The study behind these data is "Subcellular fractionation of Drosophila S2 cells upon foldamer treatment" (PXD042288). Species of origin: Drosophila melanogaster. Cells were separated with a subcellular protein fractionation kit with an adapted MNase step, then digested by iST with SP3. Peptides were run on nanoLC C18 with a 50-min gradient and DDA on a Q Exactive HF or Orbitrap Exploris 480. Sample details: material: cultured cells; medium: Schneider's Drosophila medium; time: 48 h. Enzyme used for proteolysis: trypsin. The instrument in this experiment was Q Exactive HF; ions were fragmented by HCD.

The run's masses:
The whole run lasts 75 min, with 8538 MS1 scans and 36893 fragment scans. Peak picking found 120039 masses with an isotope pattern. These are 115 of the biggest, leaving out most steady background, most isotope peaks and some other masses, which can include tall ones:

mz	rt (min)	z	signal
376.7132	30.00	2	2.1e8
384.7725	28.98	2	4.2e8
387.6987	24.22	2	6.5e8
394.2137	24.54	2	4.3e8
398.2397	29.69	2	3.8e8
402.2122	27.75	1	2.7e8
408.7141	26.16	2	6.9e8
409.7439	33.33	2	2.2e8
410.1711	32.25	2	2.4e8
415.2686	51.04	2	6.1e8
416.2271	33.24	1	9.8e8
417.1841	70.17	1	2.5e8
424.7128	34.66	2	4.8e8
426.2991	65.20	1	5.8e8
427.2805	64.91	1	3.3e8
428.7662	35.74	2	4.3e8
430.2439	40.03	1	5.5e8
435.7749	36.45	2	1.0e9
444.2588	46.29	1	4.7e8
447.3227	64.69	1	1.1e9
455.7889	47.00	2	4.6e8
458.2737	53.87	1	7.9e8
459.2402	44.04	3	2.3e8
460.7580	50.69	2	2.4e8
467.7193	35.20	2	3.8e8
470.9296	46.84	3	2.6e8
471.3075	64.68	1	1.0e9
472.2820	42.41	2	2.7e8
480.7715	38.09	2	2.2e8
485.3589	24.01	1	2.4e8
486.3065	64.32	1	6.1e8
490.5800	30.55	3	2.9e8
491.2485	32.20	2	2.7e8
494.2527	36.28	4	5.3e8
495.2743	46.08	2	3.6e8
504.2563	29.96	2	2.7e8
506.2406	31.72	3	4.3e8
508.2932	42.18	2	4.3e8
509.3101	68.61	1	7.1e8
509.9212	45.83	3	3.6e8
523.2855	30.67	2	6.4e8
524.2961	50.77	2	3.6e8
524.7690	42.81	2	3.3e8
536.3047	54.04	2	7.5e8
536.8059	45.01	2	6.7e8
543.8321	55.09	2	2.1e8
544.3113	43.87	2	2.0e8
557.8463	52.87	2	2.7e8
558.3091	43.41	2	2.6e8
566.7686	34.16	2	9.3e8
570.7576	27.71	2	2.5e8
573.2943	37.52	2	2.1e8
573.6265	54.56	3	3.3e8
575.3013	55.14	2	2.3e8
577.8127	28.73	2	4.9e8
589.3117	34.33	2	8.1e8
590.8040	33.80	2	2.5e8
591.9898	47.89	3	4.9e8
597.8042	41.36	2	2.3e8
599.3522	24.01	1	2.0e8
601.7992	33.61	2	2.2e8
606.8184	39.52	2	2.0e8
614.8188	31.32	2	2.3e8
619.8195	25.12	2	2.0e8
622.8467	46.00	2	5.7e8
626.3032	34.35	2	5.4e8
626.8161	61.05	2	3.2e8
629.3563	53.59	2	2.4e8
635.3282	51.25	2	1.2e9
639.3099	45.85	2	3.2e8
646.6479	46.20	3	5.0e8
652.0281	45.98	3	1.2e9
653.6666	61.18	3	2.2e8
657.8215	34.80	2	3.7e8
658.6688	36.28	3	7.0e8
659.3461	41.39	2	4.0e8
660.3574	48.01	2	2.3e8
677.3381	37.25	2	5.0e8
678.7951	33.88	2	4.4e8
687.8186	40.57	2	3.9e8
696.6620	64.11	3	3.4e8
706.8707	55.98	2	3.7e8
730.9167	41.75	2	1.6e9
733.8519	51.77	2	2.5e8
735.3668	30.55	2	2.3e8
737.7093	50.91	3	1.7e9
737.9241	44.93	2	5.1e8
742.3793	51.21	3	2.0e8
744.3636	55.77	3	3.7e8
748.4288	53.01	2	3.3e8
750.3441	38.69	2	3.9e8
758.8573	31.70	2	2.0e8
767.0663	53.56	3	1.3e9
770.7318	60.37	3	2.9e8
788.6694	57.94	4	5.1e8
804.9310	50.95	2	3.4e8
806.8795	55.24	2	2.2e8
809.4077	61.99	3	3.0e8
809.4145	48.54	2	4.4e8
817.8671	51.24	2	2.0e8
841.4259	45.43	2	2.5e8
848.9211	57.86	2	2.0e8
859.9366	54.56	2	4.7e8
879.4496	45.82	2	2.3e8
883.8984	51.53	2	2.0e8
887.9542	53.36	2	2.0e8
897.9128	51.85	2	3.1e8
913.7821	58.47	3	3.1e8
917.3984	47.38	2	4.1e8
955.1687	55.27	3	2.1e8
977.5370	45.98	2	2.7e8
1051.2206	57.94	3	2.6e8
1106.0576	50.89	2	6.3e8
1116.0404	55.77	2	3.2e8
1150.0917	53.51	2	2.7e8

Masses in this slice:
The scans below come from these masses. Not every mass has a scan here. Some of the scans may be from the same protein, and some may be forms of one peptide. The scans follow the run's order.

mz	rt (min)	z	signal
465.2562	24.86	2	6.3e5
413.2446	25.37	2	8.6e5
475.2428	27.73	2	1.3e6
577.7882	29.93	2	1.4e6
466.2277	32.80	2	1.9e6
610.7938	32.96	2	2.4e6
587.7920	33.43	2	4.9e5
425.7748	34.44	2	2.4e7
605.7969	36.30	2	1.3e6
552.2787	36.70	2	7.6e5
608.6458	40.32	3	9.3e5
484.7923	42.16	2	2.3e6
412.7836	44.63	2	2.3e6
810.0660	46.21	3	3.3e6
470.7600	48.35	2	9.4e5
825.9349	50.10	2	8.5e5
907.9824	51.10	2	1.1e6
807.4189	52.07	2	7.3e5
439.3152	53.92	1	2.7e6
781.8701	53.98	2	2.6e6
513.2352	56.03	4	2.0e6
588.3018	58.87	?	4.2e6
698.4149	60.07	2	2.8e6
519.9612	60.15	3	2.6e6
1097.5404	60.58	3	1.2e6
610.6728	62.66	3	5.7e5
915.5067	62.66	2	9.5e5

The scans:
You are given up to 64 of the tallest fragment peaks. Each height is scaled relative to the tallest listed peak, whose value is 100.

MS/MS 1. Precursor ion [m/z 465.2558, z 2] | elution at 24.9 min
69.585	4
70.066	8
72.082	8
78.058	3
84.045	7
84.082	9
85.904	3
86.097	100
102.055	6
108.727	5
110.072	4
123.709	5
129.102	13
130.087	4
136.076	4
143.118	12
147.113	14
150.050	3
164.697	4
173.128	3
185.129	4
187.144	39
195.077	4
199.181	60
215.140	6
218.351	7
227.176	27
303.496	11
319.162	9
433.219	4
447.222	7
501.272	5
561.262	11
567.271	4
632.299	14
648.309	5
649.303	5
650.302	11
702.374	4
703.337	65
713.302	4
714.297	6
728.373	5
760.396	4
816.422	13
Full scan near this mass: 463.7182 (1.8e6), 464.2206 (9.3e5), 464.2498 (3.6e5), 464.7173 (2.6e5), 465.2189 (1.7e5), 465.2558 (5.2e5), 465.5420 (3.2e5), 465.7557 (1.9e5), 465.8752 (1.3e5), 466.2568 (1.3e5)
Peak annotations:
m/z 147.11: y1 +K
m/z 319.16: y3 +GD
m/z 447.22: y5 +GA
m/z 561.26: y6 +N
m/z 632.30: y7 +A
m/z 703.34: y8 +A
m/z 816.42: y9 +L
m/z 227.18: b2 +IL
m/z 129.10: y1-H2O
m/z 130.09: y1-NH3
m/z 199.18: a2
m/z 185.13: internal LA
m/z 84.08: K-NH3 immonium
m/z 86.10: L/I immonium
Ranked matches:
* ILAANGAGDK, confident, 99%
Protein: Protein arginine N-methyltransferase 7 (Art7, Q9W1V1)

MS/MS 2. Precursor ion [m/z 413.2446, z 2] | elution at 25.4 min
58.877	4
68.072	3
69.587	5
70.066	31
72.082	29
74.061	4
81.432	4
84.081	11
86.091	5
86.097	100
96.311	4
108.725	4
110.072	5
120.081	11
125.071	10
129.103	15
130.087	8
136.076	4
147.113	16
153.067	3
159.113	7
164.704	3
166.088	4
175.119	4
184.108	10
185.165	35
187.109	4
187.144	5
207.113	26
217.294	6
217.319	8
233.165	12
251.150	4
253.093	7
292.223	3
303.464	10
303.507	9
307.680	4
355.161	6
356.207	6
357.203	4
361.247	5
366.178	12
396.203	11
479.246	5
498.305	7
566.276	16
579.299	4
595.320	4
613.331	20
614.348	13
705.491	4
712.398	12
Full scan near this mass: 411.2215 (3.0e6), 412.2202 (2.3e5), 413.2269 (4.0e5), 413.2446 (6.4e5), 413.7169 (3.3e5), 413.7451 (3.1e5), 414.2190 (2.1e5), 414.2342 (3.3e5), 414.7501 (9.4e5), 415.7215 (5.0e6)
Peak annotations:
m/z 147.11: y1 +K
m/z 361.25: y3 +LT
m/z 498.31: y4 +H
m/z 613.33: y5 +D
m/z 712.40: y6 +V
m/z 129.10: y1-H2O
m/z 130.09: y1-NH3
m/z 595.32: y5-H2O
m/z 185.17: a2
m/z 251.15: internal HL
m/z 253.09: internal DH
m/z 366.18: internal DHL
m/z 72.08: V immonium
m/z 74.06: T immonium
m/z 84.08: K-NH3 immonium
m/z 86.10: L/I immonium
m/z 110.07: H immonium
Ranked matches:
* LVDHLTK, confident, 99%
Protein: Endoribonuclease Dcr-2 (Dcr-2, A1ZAW0)

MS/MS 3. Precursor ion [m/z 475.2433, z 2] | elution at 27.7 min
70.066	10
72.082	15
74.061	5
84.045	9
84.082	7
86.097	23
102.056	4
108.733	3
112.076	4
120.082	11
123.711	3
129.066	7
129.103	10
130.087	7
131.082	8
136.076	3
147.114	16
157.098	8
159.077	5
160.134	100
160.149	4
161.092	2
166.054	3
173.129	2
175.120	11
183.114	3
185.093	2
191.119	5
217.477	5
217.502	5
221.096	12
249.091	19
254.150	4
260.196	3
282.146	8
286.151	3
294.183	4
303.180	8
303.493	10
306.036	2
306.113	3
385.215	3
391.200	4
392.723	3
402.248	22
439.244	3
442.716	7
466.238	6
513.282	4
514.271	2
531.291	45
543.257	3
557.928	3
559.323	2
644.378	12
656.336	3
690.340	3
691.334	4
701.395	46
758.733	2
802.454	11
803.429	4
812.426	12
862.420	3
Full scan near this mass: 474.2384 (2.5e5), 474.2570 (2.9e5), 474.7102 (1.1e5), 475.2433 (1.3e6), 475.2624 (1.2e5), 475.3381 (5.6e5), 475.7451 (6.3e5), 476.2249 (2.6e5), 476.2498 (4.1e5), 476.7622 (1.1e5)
Peak annotations:
m/z 175.12: y1 +R
m/z 303.18: y2 +Q
m/z 402.25: y3 +V
m/z 531.29: y4 +E
m/z 644.38: y5 +I
m/z 701.40: y6 +G
m/z 802.45: y7 +T
m/z 249.09: b2 +M(+15.99)T
m/z 306.11: b3 +G
m/z 286.15: y2-NH3
m/z 385.22: y3-NH3
m/z 513.28: y4-H2O
m/z 514.27: y4-NH3
m/z 392.72: y7-H2O(2+)
m/z 185.09: b2-CH4SO
m/z 221.10: a2
m/z 466.24: p-H2O(2+)
m/z 131.08: internal TG-CO
m/z 159.08: internal TG
m/z 72.08: V immonium
m/z 74.06: T immonium
m/z 84.05: E-H2O immonium
m/z 86.10: L/I immonium
m/z 102.06: E immonium
Ranked matches:
* M(+15.99)TGIEVQR, confident, 99%
Protein: Serine-threonine kinase receptor-associated protein (wmd, Q9W1N4)

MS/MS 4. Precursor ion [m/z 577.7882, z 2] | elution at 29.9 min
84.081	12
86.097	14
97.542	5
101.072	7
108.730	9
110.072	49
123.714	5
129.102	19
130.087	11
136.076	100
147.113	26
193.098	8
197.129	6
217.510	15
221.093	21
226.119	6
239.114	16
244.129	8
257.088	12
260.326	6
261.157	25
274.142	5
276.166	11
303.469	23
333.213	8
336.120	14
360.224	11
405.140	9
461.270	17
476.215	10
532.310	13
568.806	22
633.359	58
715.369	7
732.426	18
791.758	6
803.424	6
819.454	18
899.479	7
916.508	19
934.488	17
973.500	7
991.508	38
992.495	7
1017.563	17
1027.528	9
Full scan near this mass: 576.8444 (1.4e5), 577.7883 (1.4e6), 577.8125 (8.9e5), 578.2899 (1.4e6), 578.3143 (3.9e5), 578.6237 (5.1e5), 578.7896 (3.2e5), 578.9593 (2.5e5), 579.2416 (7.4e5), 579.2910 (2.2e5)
Peak annotations:
m/z 147.11: y1 +K
m/z 261.16: y2 +N
m/z 360.22: y3 +V
m/z 461.27: y4 +T
m/z 532.31: y5 +A
m/z 633.36: y6 +T
m/z 732.43: y7 +V
m/z 819.45: y8 +S
m/z 934.49: y9 +D
m/z 991.51: y10 +G
m/z 221.09: b2 +YG
m/z 336.12: b3 +D
m/z 129.10: y1-H2O
m/z 130.09: y1-NH3
m/z 244.13: y2-NH3
m/z 973.50: y10-H2O
m/z 405.14: b4-H2O
m/z 193.10: a2
m/z 274.14: internal TAT
m/z 84.08: K-NH3 immonium
m/z 136.08: Y immonium
Ranked matches:
* YGDSVTATVNK, confident, 99%
Protein: Endoribonuclease Dcr-2 (Dcr-2, A1ZAW0)
Probable co-eluting peptide: HTLNQIDSVK (2+), giving b2 239.11, y3 333.21, y7 803.42, y8 916.51, y9 1017.56

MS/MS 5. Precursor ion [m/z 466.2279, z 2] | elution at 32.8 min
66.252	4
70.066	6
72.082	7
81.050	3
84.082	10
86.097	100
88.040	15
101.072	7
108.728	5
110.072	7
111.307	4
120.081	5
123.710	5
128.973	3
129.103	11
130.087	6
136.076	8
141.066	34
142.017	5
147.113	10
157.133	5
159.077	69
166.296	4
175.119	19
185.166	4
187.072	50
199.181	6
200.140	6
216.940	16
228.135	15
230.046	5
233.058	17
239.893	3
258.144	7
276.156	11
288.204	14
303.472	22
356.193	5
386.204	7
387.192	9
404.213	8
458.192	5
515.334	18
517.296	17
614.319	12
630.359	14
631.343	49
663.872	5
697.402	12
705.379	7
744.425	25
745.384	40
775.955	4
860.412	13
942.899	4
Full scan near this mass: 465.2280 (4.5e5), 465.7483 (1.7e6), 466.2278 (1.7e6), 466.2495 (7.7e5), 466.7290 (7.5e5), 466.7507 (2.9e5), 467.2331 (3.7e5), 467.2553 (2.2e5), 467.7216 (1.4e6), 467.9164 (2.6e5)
Peak annotations:
m/z 175.12: y1 +R
m/z 288.20: y2 +L
m/z 515.33: y4 +NL
m/z 630.36: y5 +D
m/z 745.38: y6 +D
m/z 860.41: y7 +D
m/z 187.07: b2 +AD
m/z 159.08: a2
m/z 200.14: internal NL-CO
m/z 228.14: internal NL
m/z 458.19: internal DDNL
m/z 86.10: L/I immonium
m/z 88.04: D immonium
Ranked matches:
* ADDDNLLR, confident, 99%
Protein: Ubiquitin-conjugating enzyme E2-18 kDa (Ubc10, Q7K738)
Probable co-eluting peptide: DALNLQEK (2+), giving y1 147.11, y2 276.16, y3 404.21, y4 517.30, y5 631.34, y6 744.43

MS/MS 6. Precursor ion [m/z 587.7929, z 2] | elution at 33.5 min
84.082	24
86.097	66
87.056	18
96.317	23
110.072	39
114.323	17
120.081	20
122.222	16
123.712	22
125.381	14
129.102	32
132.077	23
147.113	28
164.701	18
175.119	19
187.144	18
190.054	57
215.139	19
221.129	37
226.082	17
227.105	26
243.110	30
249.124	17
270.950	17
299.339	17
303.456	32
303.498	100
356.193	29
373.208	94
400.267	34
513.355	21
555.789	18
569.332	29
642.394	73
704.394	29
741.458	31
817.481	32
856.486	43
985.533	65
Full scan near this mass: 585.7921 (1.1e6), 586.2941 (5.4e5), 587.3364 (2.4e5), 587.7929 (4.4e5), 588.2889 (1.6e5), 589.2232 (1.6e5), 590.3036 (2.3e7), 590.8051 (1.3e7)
Peak annotations:
m/z 175.12: y1 +R
m/z 400.27: y3 +KP
m/z 513.36: y4 +I
m/z 642.39: y5 +E
m/z 741.46: y6 +V
m/z 856.49: y7 +D
m/z 985.53: y8 +E
m/z 190.05: b1 +(+42.01)-M(+15.99)
m/z 84.08: K-NH3 immonium
m/z 86.10: L/I immonium
Ranked matches:
* (+42.01)-M(+15.99)EDVEIKPR, confident, 99%
Protein: Endoribonuclease Dcr-2 (Dcr-2, A1ZAW0)

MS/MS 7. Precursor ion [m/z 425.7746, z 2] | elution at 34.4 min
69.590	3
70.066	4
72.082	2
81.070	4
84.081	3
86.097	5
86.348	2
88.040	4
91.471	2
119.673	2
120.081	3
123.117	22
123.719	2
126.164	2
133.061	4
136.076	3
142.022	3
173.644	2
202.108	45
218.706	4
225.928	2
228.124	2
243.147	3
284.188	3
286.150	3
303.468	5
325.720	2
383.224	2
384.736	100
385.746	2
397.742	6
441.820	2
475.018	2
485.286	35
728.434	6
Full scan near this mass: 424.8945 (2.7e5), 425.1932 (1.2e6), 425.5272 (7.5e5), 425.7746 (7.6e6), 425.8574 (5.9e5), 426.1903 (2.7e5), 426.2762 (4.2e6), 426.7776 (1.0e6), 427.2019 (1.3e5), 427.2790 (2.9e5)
Peak annotations: nothing assigned
Ranked matches: unassigned

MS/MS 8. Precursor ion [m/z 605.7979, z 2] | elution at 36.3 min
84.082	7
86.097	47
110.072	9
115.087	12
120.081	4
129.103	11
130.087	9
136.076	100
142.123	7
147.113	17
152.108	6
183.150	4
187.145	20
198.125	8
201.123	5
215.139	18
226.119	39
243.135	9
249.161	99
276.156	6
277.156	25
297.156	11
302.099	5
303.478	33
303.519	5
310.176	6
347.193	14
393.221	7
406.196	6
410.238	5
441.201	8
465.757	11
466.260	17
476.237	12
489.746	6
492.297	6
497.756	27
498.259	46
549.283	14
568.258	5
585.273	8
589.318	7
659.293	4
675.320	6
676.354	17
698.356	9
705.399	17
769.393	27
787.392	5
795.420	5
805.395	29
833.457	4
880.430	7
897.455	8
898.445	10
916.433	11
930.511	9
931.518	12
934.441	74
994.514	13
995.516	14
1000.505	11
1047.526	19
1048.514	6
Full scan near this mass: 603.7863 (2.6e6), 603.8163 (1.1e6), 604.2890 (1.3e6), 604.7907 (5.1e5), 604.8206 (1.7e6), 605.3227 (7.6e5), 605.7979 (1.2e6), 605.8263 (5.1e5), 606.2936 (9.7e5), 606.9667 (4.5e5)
Peak annotations:
m/z 147.11: y1 +K
m/z 276.16: y2 +E
m/z 347.19: y3 +A
m/z 476.24: y4 +E
m/z 589.32: y5 +I
m/z 676.35: y6 +S
m/z 805.40: y7 +E
m/z 934.44: y8 +E
m/z 1047.53: y9 +L
m/z 277.16: b2 +YL
m/z 406.20: b3 +E
m/z 129.10: y1-H2O
m/z 130.09: y1-NH3
m/z 787.39: y7-H2O
m/z 916.43: y8-H2O
m/z 249.16: a2
m/z 201.12: internal SI
m/z 215.14: internal LE-CO
m/z 243.14: internal LE
m/z 84.08: K-NH3 immonium
m/z 86.10: L/I immonium
m/z 136.08: Y immonium
Ranked matches:
* YLEESIEAEK, confident, 99%
Protein: Protein arginine N-methyltransferase 7 (Art7, Q9W1V1)

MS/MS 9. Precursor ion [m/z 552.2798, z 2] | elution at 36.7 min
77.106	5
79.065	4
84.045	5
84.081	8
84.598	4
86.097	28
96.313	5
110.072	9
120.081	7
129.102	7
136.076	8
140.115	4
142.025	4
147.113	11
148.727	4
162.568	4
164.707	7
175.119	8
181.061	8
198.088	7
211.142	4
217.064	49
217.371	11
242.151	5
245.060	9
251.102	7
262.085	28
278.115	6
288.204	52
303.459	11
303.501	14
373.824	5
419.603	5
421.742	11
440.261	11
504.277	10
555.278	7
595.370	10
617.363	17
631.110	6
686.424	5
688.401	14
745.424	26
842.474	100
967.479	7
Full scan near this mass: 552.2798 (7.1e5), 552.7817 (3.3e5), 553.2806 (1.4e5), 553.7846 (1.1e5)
Peak annotations:
m/z 175.12: y1 +R
m/z 288.20: y2 +L
m/z 504.28: y4 +TD
m/z 617.36: y5 +L
m/z 688.40: y6 +A
m/z 745.42: y7 +G
m/z 842.47: y8 +P
m/z 421.74: y8(2+)
m/z 262.09: b2 +M(+15.99)N
m/z 198.09: b2-CH4SO
m/z 245.06: b2-NH3
m/z 242.15: internal GAL
m/z 555.28: internal PGALTD
m/z 86.10: L/I immonium
Ranked matches:
* M(+15.99)NPGALTDLR, confident, 99%
Protein: Endoribonuclease Dcr-2 (Dcr-2, A1ZAW0)

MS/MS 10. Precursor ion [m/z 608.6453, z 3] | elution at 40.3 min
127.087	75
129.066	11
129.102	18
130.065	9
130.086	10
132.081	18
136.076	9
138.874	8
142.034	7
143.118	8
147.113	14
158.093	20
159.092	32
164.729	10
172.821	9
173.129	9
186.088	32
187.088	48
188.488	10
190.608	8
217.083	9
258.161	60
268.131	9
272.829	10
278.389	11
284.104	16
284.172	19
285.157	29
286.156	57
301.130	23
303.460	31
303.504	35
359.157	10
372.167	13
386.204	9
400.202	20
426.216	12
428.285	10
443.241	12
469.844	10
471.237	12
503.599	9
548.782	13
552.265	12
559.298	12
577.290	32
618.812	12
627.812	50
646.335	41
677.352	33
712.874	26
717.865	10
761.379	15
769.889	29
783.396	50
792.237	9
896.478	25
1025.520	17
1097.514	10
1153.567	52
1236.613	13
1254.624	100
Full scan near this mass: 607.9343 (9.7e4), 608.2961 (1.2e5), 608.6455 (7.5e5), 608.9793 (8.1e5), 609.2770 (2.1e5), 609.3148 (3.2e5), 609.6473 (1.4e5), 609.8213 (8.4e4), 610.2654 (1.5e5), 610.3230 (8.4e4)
Peak annotations:
m/z 147.11: y1 +K
m/z 284.17: y2 +H
m/z 559.30: y4 +FQ
m/z 646.34: y5 +S
m/z 783.40: y6 +H
m/z 896.48: y7 +I
m/z 1025.52: y8 +E
m/z 548.78: y9(2+) +A
m/z 1153.57: y10 +G
m/z 577.29: y10(2+)
m/z 1254.62: y11 +T
m/z 627.81: y11(2+)
m/z 677.35: y12(2+) +V
m/z 712.87: y13(2+) +A
m/z 769.89: y14(2+) +N
m/z 286.16: b2 +VW
m/z 400.20: b3 +N
m/z 471.24: b4 +A
m/z 129.10: y1-H2O
m/z 130.09: y1-NH3
m/z 1236.61: y11-H2O
m/z 618.81: y11-H2O(2+)
m/z 761.38: y14-NH3(2+)
m/z 258.16: a2
m/z 443.24: a4
m/z 129.07: internal GA
m/z 158.09: internal NA-CO
m/z 186.09: internal NA
m/z 285.16: internal NAV
m/z 301.13: internal WN
m/z 359.16: internal TGAE
m/z 372.17: internal WNA
m/z 386.20: internal NAVT
m/z 159.09: W immonium
Ranked matches:
* VWNAVTGAEIHSFQHK, confident, 99%
Protein: Serine-threonine kinase receptor-associated protein (wmd, Q9W1N4)

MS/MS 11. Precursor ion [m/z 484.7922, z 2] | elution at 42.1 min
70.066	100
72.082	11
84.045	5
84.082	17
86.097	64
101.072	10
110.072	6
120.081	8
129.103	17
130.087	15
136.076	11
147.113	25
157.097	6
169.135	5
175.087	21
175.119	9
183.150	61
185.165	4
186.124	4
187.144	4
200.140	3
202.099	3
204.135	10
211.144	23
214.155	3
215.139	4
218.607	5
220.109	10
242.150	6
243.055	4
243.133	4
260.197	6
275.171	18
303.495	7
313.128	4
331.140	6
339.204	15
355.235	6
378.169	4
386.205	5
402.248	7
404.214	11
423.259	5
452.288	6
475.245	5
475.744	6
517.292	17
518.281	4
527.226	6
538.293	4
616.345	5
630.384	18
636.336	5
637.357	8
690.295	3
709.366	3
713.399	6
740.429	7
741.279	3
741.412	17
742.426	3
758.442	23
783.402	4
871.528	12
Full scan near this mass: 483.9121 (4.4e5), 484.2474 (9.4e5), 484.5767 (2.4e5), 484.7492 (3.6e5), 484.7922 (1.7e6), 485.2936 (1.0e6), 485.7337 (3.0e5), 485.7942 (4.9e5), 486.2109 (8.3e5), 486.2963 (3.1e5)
Peak annotations:
m/z 147.11: y1 +K
m/z 204.14: y2 +G
m/z 275.17: y3 +A
m/z 404.21: y4 +E
m/z 630.38: y6 +LL
m/z 758.44: y7 +Q
m/z 871.53: y8 +L
m/z 211.14: b2 +PL
m/z 339.20: b3 +Q
m/z 452.29: b4 +L
m/z 129.10: y1-H2O
m/z 130.09: y1-NH3
m/z 186.12: y2-H2O
m/z 386.21: y4-H2O
m/z 740.43: y7-H2O
m/z 741.41: y7-NH3
m/z 183.15: a2
m/z 214.16: internal LQ-CO
m/z 215.14: internal LE-CO
m/z 242.15: internal LQ
m/z 243.13: internal LE
m/z 355.24: internal LQL
m/z 70.07: P immonium
m/z 84.05: E-H2O immonium
m/z 84.08: K-NH3 immonium
m/z 86.10: L/I immonium
m/z 101.07: Q immonium
Ranked matches:
* PLQLLEAGK, leaning, 80%
* PIQLLEQK, doubtful, 15%
Protein: Protein arginine N-methyltransferase 7 (Art7, Q9W1V1), if the peptide is right

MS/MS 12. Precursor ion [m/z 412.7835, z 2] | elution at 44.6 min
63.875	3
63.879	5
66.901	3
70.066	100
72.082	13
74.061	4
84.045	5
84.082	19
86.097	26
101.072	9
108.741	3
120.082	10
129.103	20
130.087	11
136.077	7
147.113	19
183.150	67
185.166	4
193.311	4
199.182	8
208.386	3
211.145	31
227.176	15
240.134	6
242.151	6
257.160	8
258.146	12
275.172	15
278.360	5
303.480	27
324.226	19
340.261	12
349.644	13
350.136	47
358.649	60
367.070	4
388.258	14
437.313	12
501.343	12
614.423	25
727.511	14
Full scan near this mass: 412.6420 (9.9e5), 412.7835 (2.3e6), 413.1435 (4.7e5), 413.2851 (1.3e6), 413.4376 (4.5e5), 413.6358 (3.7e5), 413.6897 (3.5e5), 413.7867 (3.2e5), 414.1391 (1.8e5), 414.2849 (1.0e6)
Peak annotations:
m/z 147.11: y1 +K
m/z 275.17: y2 +Q
m/z 388.26: y3 +L
m/z 501.34: y4 +I
m/z 614.42: y5 +L
m/z 727.51: y6 +L
m/z 211.15: b2 +PL
m/z 324.23: b3 +L
m/z 437.31: b4 +I
m/z 129.10: y1-H2O
m/z 130.09: y1-NH3
m/z 257.16: y2-H2O
m/z 258.15: y2-NH3
m/z 183.15: a2
m/z 199.18: internal LL-CO
m/z 227.18: internal LL
m/z 242.15: internal LQ
m/z 340.26: internal LLI
m/z 70.07: P immonium
m/z 84.05: Q-NH3 immonium
m/z 84.08: K-NH3 immonium
m/z 86.10: L/I immonium
m/z 101.07: Q immonium
Ranked matches:
* PLLILQK, confident, 99%
Protein: Endoribonuclease Dcr-2 (Dcr-2, A1ZAW0)

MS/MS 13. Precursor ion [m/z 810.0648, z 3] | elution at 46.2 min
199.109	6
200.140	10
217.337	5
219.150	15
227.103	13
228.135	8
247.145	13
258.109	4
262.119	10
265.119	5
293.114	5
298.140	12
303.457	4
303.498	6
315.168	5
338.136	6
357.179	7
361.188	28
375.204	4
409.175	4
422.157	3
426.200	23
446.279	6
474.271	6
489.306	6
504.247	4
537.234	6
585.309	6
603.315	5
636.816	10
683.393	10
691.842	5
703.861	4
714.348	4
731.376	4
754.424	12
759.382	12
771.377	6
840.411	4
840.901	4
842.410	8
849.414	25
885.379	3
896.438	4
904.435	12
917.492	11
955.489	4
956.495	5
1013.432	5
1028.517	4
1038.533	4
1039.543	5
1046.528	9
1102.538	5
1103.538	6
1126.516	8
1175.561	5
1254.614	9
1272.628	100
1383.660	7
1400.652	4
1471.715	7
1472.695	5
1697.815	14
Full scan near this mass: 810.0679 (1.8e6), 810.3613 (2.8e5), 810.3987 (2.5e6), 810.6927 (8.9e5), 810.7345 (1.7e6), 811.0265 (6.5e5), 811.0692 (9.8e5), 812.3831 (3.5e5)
Peak annotations:
m/z 489.31: y5
m/z 683.39: y7 +GH
m/z 754.42: y8 +A
m/z 917.49: y9 +Y
m/z 1046.53: y10 +E
m/z 1175.56: y11 +E
m/z 1272.63: y12 +P
m/z 636.82: y12(2+)
m/z 1471.72: y14 +AQ
m/z 1697.82: y16 +PE
m/z 849.41: y16(2+)
m/z 247.15: b2 +VF
m/z 361.19: b3 +N
m/z 474.27: b4 +L
m/z 603.32: b5 +E
m/z 731.38: b6 +Q
m/z 1028.52: b9 +PEA
m/z 1254.61: y12-H2O
m/z 1383.66: y13-NH3
m/z 691.84: y13-H2O(2+)
m/z 840.41: y16-H2O(2+)
m/z 840.90: y16-NH3(2+)
m/z 904.44: y17-H2O(2+)
m/z 585.31: b5-H2O
m/z 714.35: b6-NH3
m/z 219.15: a2
m/z 446.28: a4
m/z 199.11: internal PE-CO
m/z 200.14: internal NL-CO
m/z 227.10: internal PE
m/z 228.14: internal NL
m/z 258.11: internal EQ
m/z 262.12: internal FN
m/z 265.12: internal EY-CO
m/z 293.11: internal EY
m/z 298.14: internal PEA
m/z 357.18: internal NLE
m/z 375.20: internal FNL
m/z 422.16: internal EEY
m/z 426.20: internal QPEA
m/z 504.25: internal FNLE
Ranked matches:
* VFNLEQPEAQPEEYAGHTGAIK, confident, 99%
Protein: Serine-threonine kinase receptor-associated protein (wmd, Q9W1N4)

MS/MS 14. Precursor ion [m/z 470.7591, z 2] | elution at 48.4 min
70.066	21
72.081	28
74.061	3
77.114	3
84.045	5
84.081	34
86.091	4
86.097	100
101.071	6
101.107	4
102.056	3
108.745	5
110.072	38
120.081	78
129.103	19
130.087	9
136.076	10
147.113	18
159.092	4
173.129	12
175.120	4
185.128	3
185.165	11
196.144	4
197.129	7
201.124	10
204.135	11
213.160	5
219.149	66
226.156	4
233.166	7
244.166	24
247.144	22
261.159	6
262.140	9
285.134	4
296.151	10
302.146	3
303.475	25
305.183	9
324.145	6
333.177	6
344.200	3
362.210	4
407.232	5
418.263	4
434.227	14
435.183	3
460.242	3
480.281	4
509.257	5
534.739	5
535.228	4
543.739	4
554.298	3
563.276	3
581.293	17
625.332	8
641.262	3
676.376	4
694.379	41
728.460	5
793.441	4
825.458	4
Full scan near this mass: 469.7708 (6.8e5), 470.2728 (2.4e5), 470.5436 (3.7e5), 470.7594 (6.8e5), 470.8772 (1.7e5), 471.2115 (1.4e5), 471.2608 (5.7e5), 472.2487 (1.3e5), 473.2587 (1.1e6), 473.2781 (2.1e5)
Peak annotations:
m/z 147.11: y1 +K
m/z 262.14: y2 +D
m/z 333.18: y3 +A
m/z 434.23: y4 +T
m/z 581.29: y5 +F
m/z 694.38: y6 +L
m/z 793.44: y7 +V
m/z 247.14: b2 +FV
m/z 129.10: y1-H2O
m/z 130.09: y1-NH3
m/z 219.15: a2
m/z 185.17: internal VL-CO
m/z 213.16: internal VL
m/z 233.17: internal LF-CO
m/z 261.16: internal LF
m/z 344.20: internal LFT-H2O
m/z 362.21: internal LFT
m/z 72.08: V immonium
m/z 74.06: T immonium
m/z 84.08: K-NH3 immonium
m/z 86.10: L/I immonium
m/z 101.11: K immonium
m/z 120.08: F immonium
Ranked matches:
* FVLFTADK, confident, 99%
Protein: Endoribonuclease Dcr-2 (Dcr-2, A1ZAW0)

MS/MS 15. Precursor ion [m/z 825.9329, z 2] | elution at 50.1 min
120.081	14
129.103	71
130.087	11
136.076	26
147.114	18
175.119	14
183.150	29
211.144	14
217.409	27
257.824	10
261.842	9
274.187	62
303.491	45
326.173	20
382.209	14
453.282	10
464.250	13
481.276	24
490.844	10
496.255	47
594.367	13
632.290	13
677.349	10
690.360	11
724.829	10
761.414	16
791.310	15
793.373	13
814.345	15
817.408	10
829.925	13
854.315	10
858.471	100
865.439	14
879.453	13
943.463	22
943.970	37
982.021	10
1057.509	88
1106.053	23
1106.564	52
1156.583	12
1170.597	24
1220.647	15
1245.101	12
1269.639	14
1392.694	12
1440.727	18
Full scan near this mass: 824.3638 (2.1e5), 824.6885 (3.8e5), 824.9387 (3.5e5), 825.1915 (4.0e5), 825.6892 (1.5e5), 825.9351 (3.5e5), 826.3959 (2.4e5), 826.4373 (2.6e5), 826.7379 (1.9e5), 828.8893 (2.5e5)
Peak annotations:
m/z 147.11: y1 +K
m/z 1057.51: y9
m/z 1170.60: y10 +I
m/z 1440.73: y13 +GNV
m/z 211.14: b2 +PL
m/z 382.21: b4 +GN
m/z 481.28: b5 +V
m/z 594.37: b6 +I
m/z 129.10: y1-H2O
m/z 130.09: y1-NH3
m/z 464.25: b5-NH3
m/z 183.15: a2
m/z 453.28: a5
Ranked matches:
* PLGNVIPTEDIEEPK, fairly confident, 90%
Protein: Endoribonuclease Dcr-2 (Dcr-2, A1ZAW0)

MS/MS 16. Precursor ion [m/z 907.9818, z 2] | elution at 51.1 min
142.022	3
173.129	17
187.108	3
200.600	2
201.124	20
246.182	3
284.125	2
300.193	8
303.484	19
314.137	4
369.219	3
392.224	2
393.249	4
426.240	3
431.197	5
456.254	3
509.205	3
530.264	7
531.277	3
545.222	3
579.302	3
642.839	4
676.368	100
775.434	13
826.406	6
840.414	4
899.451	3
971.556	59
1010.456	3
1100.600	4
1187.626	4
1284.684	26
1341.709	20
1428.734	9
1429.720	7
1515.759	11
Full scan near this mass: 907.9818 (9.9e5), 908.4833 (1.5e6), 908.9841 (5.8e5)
Peak annotations:
m/z 246.18: y2 +VK
m/z 393.25: y3 +F
m/z 676.37: y6 +PGE
m/z 775.43: y7 +V
m/z 971.56: y9 +PV
m/z 1100.60: y10 +E
m/z 1187.63: y11 +S
m/z 1284.68: y12 +P
m/z 642.84: y12(2+)
m/z 1341.71: y13 +G
m/z 1428.73: y14 +S
m/z 1515.76: y15 +S
m/z 201.12: b2 +SI
m/z 300.19: b3 +V
m/z 531.28: b6 +SSG
m/z 173.13: a2
m/z 187.11: internal VS
m/z 284.13: internal PGE
m/z 314.14: internal PSE
m/z 530.26: internal PGEFV
Ranked matches:
* SIVSSGPSEPVVPGEFVK, confident, 99%
Protein: Protein arginine N-methyltransferase 7 (Art7, Q9W1V1)

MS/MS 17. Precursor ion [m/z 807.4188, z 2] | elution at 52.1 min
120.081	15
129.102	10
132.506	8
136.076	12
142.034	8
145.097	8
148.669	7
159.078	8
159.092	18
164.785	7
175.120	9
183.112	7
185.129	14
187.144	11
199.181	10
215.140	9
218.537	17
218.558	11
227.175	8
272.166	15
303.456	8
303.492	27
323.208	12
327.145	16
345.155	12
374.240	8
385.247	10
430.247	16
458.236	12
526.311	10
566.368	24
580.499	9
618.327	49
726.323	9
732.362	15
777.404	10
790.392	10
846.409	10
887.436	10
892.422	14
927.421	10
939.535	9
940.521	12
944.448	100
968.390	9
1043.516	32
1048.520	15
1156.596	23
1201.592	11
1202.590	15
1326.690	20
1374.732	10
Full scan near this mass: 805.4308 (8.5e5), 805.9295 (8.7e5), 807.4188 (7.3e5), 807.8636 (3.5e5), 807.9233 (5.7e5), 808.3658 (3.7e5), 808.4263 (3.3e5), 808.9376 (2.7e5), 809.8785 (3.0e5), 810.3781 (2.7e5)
Peak annotations:
m/z 618.33: y5
m/z 732.36: y6 +N
m/z 944.45: y8 +PD
m/z 1043.52: y9 +V
m/z 1156.60: y10 +I
m/z 1326.69: y12 +GL
m/z 345.16: b3 +WTG
m/z 458.24: b4 +L
m/z 129.10: y1-H2O
m/z 927.42: y8-NH3
m/z 327.15: b3-H2O
m/z 430.25: a4
m/z 199.18: internal LI-CO
m/z 227.18: internal LI
m/z 136.08: Y immonium
m/z 159.09: W immonium
Ranked matches:
* WTGLIVPDNPPYNK, confident, 99%
Protein: Ubiquitin-conjugating enzyme E2-18 kDa (Ubc10, Q7K738)

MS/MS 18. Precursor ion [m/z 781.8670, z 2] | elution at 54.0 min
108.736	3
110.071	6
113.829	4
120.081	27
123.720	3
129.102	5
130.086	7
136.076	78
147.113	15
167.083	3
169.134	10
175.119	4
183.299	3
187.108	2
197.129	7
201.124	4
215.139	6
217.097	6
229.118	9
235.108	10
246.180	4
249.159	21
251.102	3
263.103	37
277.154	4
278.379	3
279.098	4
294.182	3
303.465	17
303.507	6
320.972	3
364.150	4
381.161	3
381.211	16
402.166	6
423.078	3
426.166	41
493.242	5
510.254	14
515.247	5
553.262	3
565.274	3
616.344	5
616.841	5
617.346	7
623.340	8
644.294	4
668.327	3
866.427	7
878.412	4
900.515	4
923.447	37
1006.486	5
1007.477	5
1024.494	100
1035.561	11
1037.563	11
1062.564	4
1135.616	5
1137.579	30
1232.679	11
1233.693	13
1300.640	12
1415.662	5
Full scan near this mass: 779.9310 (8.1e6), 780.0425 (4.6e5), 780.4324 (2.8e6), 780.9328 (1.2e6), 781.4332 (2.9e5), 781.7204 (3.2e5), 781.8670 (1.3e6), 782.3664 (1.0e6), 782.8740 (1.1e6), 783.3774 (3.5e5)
Peak annotations:
m/z 147.11: y1 +K
m/z 294.18: y2 +F
m/z 381.21: y3 +S
m/z 510.25: y4 +E
m/z 623.34: y5 +I
m/z 866.43: y7 +NE
m/z 923.45: y8 +G
m/z 1024.49: y9 +T
m/z 1137.58: y10 +I
m/z 1300.64: y11 +Y
m/z 1415.66: y12 +D
m/z 263.10: b2 +FD
m/z 426.17: b3 +Y
m/z 129.10: y1-H2O
m/z 130.09: y1-NH3
m/z 277.15: y2-NH3
m/z 1006.49: y9-H2O
m/z 1007.48: y9-NH3
m/z 235.11: a2
m/z 197.13: internal IT-H2O
m/z 215.14: internal IT
m/z 251.10: internal DY-CO
m/z 279.10: internal DY
m/z 364.15: internal ESF
m/z 120.08: F immonium
m/z 136.08: Y immonium
Ranked matches:
* FDYITGNEIESFK, fairly confident, 90%
Protein: Serine-threonine kinase receptor-associated protein (wmd, Q9W1N4)

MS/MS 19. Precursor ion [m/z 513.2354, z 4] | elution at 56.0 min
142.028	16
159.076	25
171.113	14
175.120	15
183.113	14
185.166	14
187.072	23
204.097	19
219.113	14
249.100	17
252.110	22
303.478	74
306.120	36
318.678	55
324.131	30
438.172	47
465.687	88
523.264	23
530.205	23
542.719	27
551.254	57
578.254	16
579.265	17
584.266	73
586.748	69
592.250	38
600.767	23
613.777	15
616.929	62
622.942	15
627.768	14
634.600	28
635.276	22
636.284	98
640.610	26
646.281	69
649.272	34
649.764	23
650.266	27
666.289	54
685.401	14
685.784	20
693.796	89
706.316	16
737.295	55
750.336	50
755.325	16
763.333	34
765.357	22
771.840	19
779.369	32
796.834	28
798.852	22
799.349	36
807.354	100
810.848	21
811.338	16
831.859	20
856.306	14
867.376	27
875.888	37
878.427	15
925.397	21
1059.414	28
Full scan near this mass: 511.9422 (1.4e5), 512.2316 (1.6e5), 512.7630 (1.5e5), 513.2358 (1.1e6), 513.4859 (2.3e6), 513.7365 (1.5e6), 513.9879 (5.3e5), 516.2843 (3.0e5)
Peak annotations: nothing assigned
Ranked matches: not identified

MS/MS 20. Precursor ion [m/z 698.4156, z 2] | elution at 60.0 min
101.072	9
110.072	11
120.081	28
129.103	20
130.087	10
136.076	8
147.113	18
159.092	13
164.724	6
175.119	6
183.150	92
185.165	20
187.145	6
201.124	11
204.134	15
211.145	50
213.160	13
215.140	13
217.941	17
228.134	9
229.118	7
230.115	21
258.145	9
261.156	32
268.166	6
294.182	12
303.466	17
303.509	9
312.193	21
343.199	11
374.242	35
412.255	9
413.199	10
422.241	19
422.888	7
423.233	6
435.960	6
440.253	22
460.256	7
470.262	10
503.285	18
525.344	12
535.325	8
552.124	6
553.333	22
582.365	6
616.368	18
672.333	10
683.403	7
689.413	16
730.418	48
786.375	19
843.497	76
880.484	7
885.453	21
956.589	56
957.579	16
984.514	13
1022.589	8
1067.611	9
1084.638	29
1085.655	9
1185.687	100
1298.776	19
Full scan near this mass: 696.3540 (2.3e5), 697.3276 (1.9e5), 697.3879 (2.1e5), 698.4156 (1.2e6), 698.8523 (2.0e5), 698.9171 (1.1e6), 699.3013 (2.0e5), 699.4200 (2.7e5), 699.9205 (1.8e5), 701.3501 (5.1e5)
Peak annotations:
m/z 147.11: y1 +K
m/z 204.13: y2 +G
m/z 261.16: y3 +G
m/z 374.24: y4 +L
m/z 503.29: y5 +E
m/z 616.37: y6 +L
m/z 730.42: y7 +N
m/z 843.50: y8 +L
m/z 956.59: y9 +L
m/z 1084.64: y10 +Q
m/z 1185.69: y11 +T
m/z 1298.78: y12 +L
m/z 211.15: b2 +PL
m/z 312.19: b3 +T
m/z 440.25: b4 +Q
m/z 553.33: b5 +L
m/z 1022.59: b9
m/z 129.10: y1-H2O
m/z 130.09: y1-NH3
m/z 1067.61: y10-NH3
m/z 294.18: b3-H2O
m/z 422.24: b4-H2O
m/z 535.33: b5-H2O
m/z 183.15: a2
m/z 412.26: a4
m/z 525.34: a5
m/z 689.41: p-H2O(2+)
m/z 187.15: internal LT-CO
m/z 215.14: internal LT
m/z 228.13: internal LN
m/z 230.12: internal TQ
m/z 343.20: internal LTQ
m/z 470.26: internal LNLE
m/z 101.07: Q immonium
Ranked matches:
* PLTQLLNLELGGK, confident, 99%
Protein: Endoribonuclease Dcr-2 (Dcr-2, A1ZAW0)

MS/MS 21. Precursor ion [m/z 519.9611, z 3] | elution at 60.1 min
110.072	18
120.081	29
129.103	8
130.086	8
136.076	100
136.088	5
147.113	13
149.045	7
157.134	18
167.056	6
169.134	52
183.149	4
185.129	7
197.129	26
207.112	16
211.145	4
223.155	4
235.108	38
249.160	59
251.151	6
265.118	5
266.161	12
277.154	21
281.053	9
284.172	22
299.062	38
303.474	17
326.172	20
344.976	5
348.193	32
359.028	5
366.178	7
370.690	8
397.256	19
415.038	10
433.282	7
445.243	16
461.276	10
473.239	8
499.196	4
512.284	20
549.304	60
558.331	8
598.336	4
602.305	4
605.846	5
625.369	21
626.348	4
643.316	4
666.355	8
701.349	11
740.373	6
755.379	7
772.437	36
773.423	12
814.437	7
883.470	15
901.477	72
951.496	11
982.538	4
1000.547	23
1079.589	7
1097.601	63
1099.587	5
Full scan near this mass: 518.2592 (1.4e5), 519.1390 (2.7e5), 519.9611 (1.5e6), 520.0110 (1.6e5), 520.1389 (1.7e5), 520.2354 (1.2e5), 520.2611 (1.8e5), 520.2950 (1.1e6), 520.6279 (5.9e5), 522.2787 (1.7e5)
Peak annotations:
m/z 147.11: y1 +K
m/z 284.17: y2 +H
m/z 397.26: y3 +L
m/z 512.28: y4 +D
m/z 625.37: y5 +L
m/z 772.44: y6 +F
m/z 901.48: y7 +E
m/z 1000.55: y8 +V
m/z 1097.60: y9 +P
m/z 549.30: y9(2+)
m/z 605.85: y10(2+) +L
m/z 277.15: b2 +IY
m/z 348.19: b3 +A
m/z 461.28: b4 +L
m/z 558.33: b5 +P
m/z 129.10: y1-H2O
m/z 130.09: y1-NH3
m/z 266.16: y2-H2O
m/z 883.47: y7-H2O
m/z 982.54: y8-H2O
m/z 1079.59: y9-H2O
m/z 249.16: a2
m/z 433.28: a4
m/z 157.13: internal AL-CO
m/z 169.13: internal PV-CO
m/z 183.15: internal LP-CO
m/z 185.13: internal AL
m/z 197.13: internal PV
m/z 207.11: internal YA-CO
m/z 211.15: internal LP
m/z 223.16: internal LH-CO
m/z 235.11: internal YA
m/z 251.15: internal LH
m/z 326.17: internal PVE
m/z 366.18: internal DLH
m/z 445.24: internal YALP
m/z 473.24: internal PVEF
m/z 701.35: internal PVEFLD
m/z 110.07: H immonium
m/z 120.08: F immonium
m/z 136.08: Y immonium
Ranked matches:
* IYALPVEFLDLHK, confident, 99%
Protein: Protein arginine N-methyltransferase 7 (Art7, Q9W1V1)

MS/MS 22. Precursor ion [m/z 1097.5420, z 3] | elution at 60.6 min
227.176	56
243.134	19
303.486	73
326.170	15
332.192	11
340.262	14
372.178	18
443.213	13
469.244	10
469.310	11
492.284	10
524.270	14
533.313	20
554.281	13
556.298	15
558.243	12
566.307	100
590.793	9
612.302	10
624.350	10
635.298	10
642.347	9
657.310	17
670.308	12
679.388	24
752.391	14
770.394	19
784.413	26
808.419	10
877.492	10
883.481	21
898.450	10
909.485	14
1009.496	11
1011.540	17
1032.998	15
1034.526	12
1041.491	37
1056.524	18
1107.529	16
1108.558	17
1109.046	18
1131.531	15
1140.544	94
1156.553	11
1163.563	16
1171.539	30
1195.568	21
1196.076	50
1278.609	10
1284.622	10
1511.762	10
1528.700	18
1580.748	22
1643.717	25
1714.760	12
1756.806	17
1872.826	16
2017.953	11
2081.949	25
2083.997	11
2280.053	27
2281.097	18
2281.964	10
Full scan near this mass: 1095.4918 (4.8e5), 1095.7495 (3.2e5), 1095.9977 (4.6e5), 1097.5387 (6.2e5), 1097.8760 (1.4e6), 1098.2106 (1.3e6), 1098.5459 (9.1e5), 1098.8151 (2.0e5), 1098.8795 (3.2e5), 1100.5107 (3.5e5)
Peak annotations:
m/z 332.19: y3 +ANK
m/z 469.24: y4 +H
m/z 566.31: y5 +P
m/z 679.39: y6 +L
m/z 808.42: y7 +E
m/z 909.49: y8 +T
m/z 1056.52: y9 +M(+15.99)
m/z 1171.54: y10 +D
m/z 1284.62: y11 +L
m/z 1528.70: y13 +DE
m/z 1643.72: y14 +D
m/z 1756.81: y15 +L
m/z 2081.95: y18 +PLD
m/z 1041.49: y18(2+)
m/z 2280.05: y20 +PT
m/z 1140.54: y20(2+)
m/z 227.18: b2 +IL
m/z 340.26: b3 +L
m/z 469.31: b4 +E
m/z 784.41: b7 +EAD
m/z 883.48: b8 +V
m/z 1011.54: b9 +Q
m/z 1009.50: y18-CH4SO(2+)
m/z 1131.53: y20-H2O(2+)
m/z 1195.57: y21-H2O(2+)
m/z 1196.08: y21-NH3(2+)
m/z 1580.75: y28-NH3(2+)
m/z 243.13: internal LE
m/z 326.17: internal PLD
m/z 372.18: internal LEE
m/z 443.21: internal LEEA
m/z 524.27: internal PTPLD
m/z 554.28: internal PLDLD
Ranked matches:
* ILLEEADVQPTPLDLDDELDM(+15.99)TELPHANK, confident, 99%
Protein: Endoribonuclease Dcr-2 (Dcr-2, A1ZAW0)

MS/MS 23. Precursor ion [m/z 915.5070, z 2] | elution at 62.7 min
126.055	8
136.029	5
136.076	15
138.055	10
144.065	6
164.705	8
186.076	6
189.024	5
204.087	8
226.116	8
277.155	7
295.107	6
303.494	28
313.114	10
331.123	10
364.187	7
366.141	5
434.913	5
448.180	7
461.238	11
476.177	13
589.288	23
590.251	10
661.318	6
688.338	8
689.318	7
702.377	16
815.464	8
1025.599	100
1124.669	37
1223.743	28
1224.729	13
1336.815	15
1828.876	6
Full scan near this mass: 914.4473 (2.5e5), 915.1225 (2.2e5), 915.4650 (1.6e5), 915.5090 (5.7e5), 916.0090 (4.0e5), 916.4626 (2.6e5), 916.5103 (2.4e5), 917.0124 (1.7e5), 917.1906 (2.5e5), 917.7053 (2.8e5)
Peak annotations:
m/z 461.24: y4
m/z 589.29: y6 +GA
m/z 702.38: y7 +L
m/z 815.46: y8 +I
m/z 1025.60: y10 +PL
m/z 1124.67: y11 +V
m/z 1223.74: y12 +V
m/z 1336.82: y13 +L
m/z 331.12: b3 +ENS
m/z 313.11: b3-H2O
m/z 476.18: b4-H2O
m/z 590.25: b5-NH3
m/z 688.34: b6-H2O
m/z 689.32: b6-NH3
m/z 277.16: internal YL
m/z 364.19: internal SYL
m/z 136.08: Y immonium
Ranked matches:
* ENSYLVVPLILGAGEQK, confident, 99%
Protein: Endoribonuclease Dcr-2 (Dcr-2, A1ZAW0)

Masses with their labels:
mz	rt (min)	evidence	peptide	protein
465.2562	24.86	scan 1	ILAANGAGDK	Art7
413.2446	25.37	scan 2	LVDHLTK	Dcr-2
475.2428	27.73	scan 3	M(+15.99)TGIEVQR	wmd
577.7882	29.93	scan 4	YGDSVTATVNK	Dcr-2
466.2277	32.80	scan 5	ADDDNLLR	Ubc10
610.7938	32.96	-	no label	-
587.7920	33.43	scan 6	(+42.01)-M(+15.99)EDVEIKPR	Dcr-2
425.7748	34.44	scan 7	no label	-
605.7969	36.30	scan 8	YLEESIEAEK	Art7
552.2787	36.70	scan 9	M(+15.99)NPGALTDLR	Dcr-2
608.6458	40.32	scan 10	VWNAVTGAEIHSFQHK	wmd
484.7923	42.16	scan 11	PLQLLEAGK (uncertain)	Art7, if the peptide is right
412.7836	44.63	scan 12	PLLILQK	Dcr-2
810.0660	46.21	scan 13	VFNLEQPEAQPEEYAGHTGAIK	wmd
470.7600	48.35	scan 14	FVLFTADK	Dcr-2
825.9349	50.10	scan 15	PLGNVIPTEDIEEPK	Dcr-2
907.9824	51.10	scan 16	SIVSSGPSEPVVPGEFVK	Art7
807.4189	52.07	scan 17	WTGLIVPDNPPYNK	Ubc10
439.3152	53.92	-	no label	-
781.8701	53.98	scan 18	FDYITGNEIESFK	wmd
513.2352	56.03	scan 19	no label	-
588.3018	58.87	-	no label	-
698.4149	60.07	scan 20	PLTQLLNLELGGK	Dcr-2
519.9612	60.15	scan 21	IYALPVEFLDLHK	Art7
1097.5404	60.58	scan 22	ILLEEADVQPTPLDLDDELDM(+15.99)TELPHANK	Dcr-2
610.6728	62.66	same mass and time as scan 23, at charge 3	ENSYLVVPLILGAGEQK	Dcr-2
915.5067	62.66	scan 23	ENSYLVVPLILGAGEQK	Dcr-2

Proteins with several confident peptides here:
- Scans 1, 8, 16 and 21: 4 peptides of Protein arginine N-methyltransferase 7 (Art7, Q9W1V1). These scans cover residues 106-115, 402-411, 522-534 and 629-646 of its 690 residues. Scan 11 may belong here too.
- Scans 2, 4, 6, 9, 12, 14, 15, 20, 22 and 23: 10 peptides of Endoribonuclease Dcr-2 (Dcr-2, A1ZAW0). These scans cover residues 1-9, 15-21, 502-509, 686-696, 826-842, 1045-1059, 1173-1179, 1403-1415, 1494-1503 and 1556-1584 of its 1722 residues.
- Scans 3, 10, 13 and 18: 4 peptides of Serine-threonine kinase receptor-associated protein (wmd, Q9W1N4). These scans cover residues 88-103, 129-150, 176-183 and 254-266 of its 328 residues.
- Scans 5 and 17: 2 peptides of Ubiquitin-conjugating enzyme E2-18 kDa (Ubc10, Q7K738). These scans cover residues 27-48 of its 154 residues.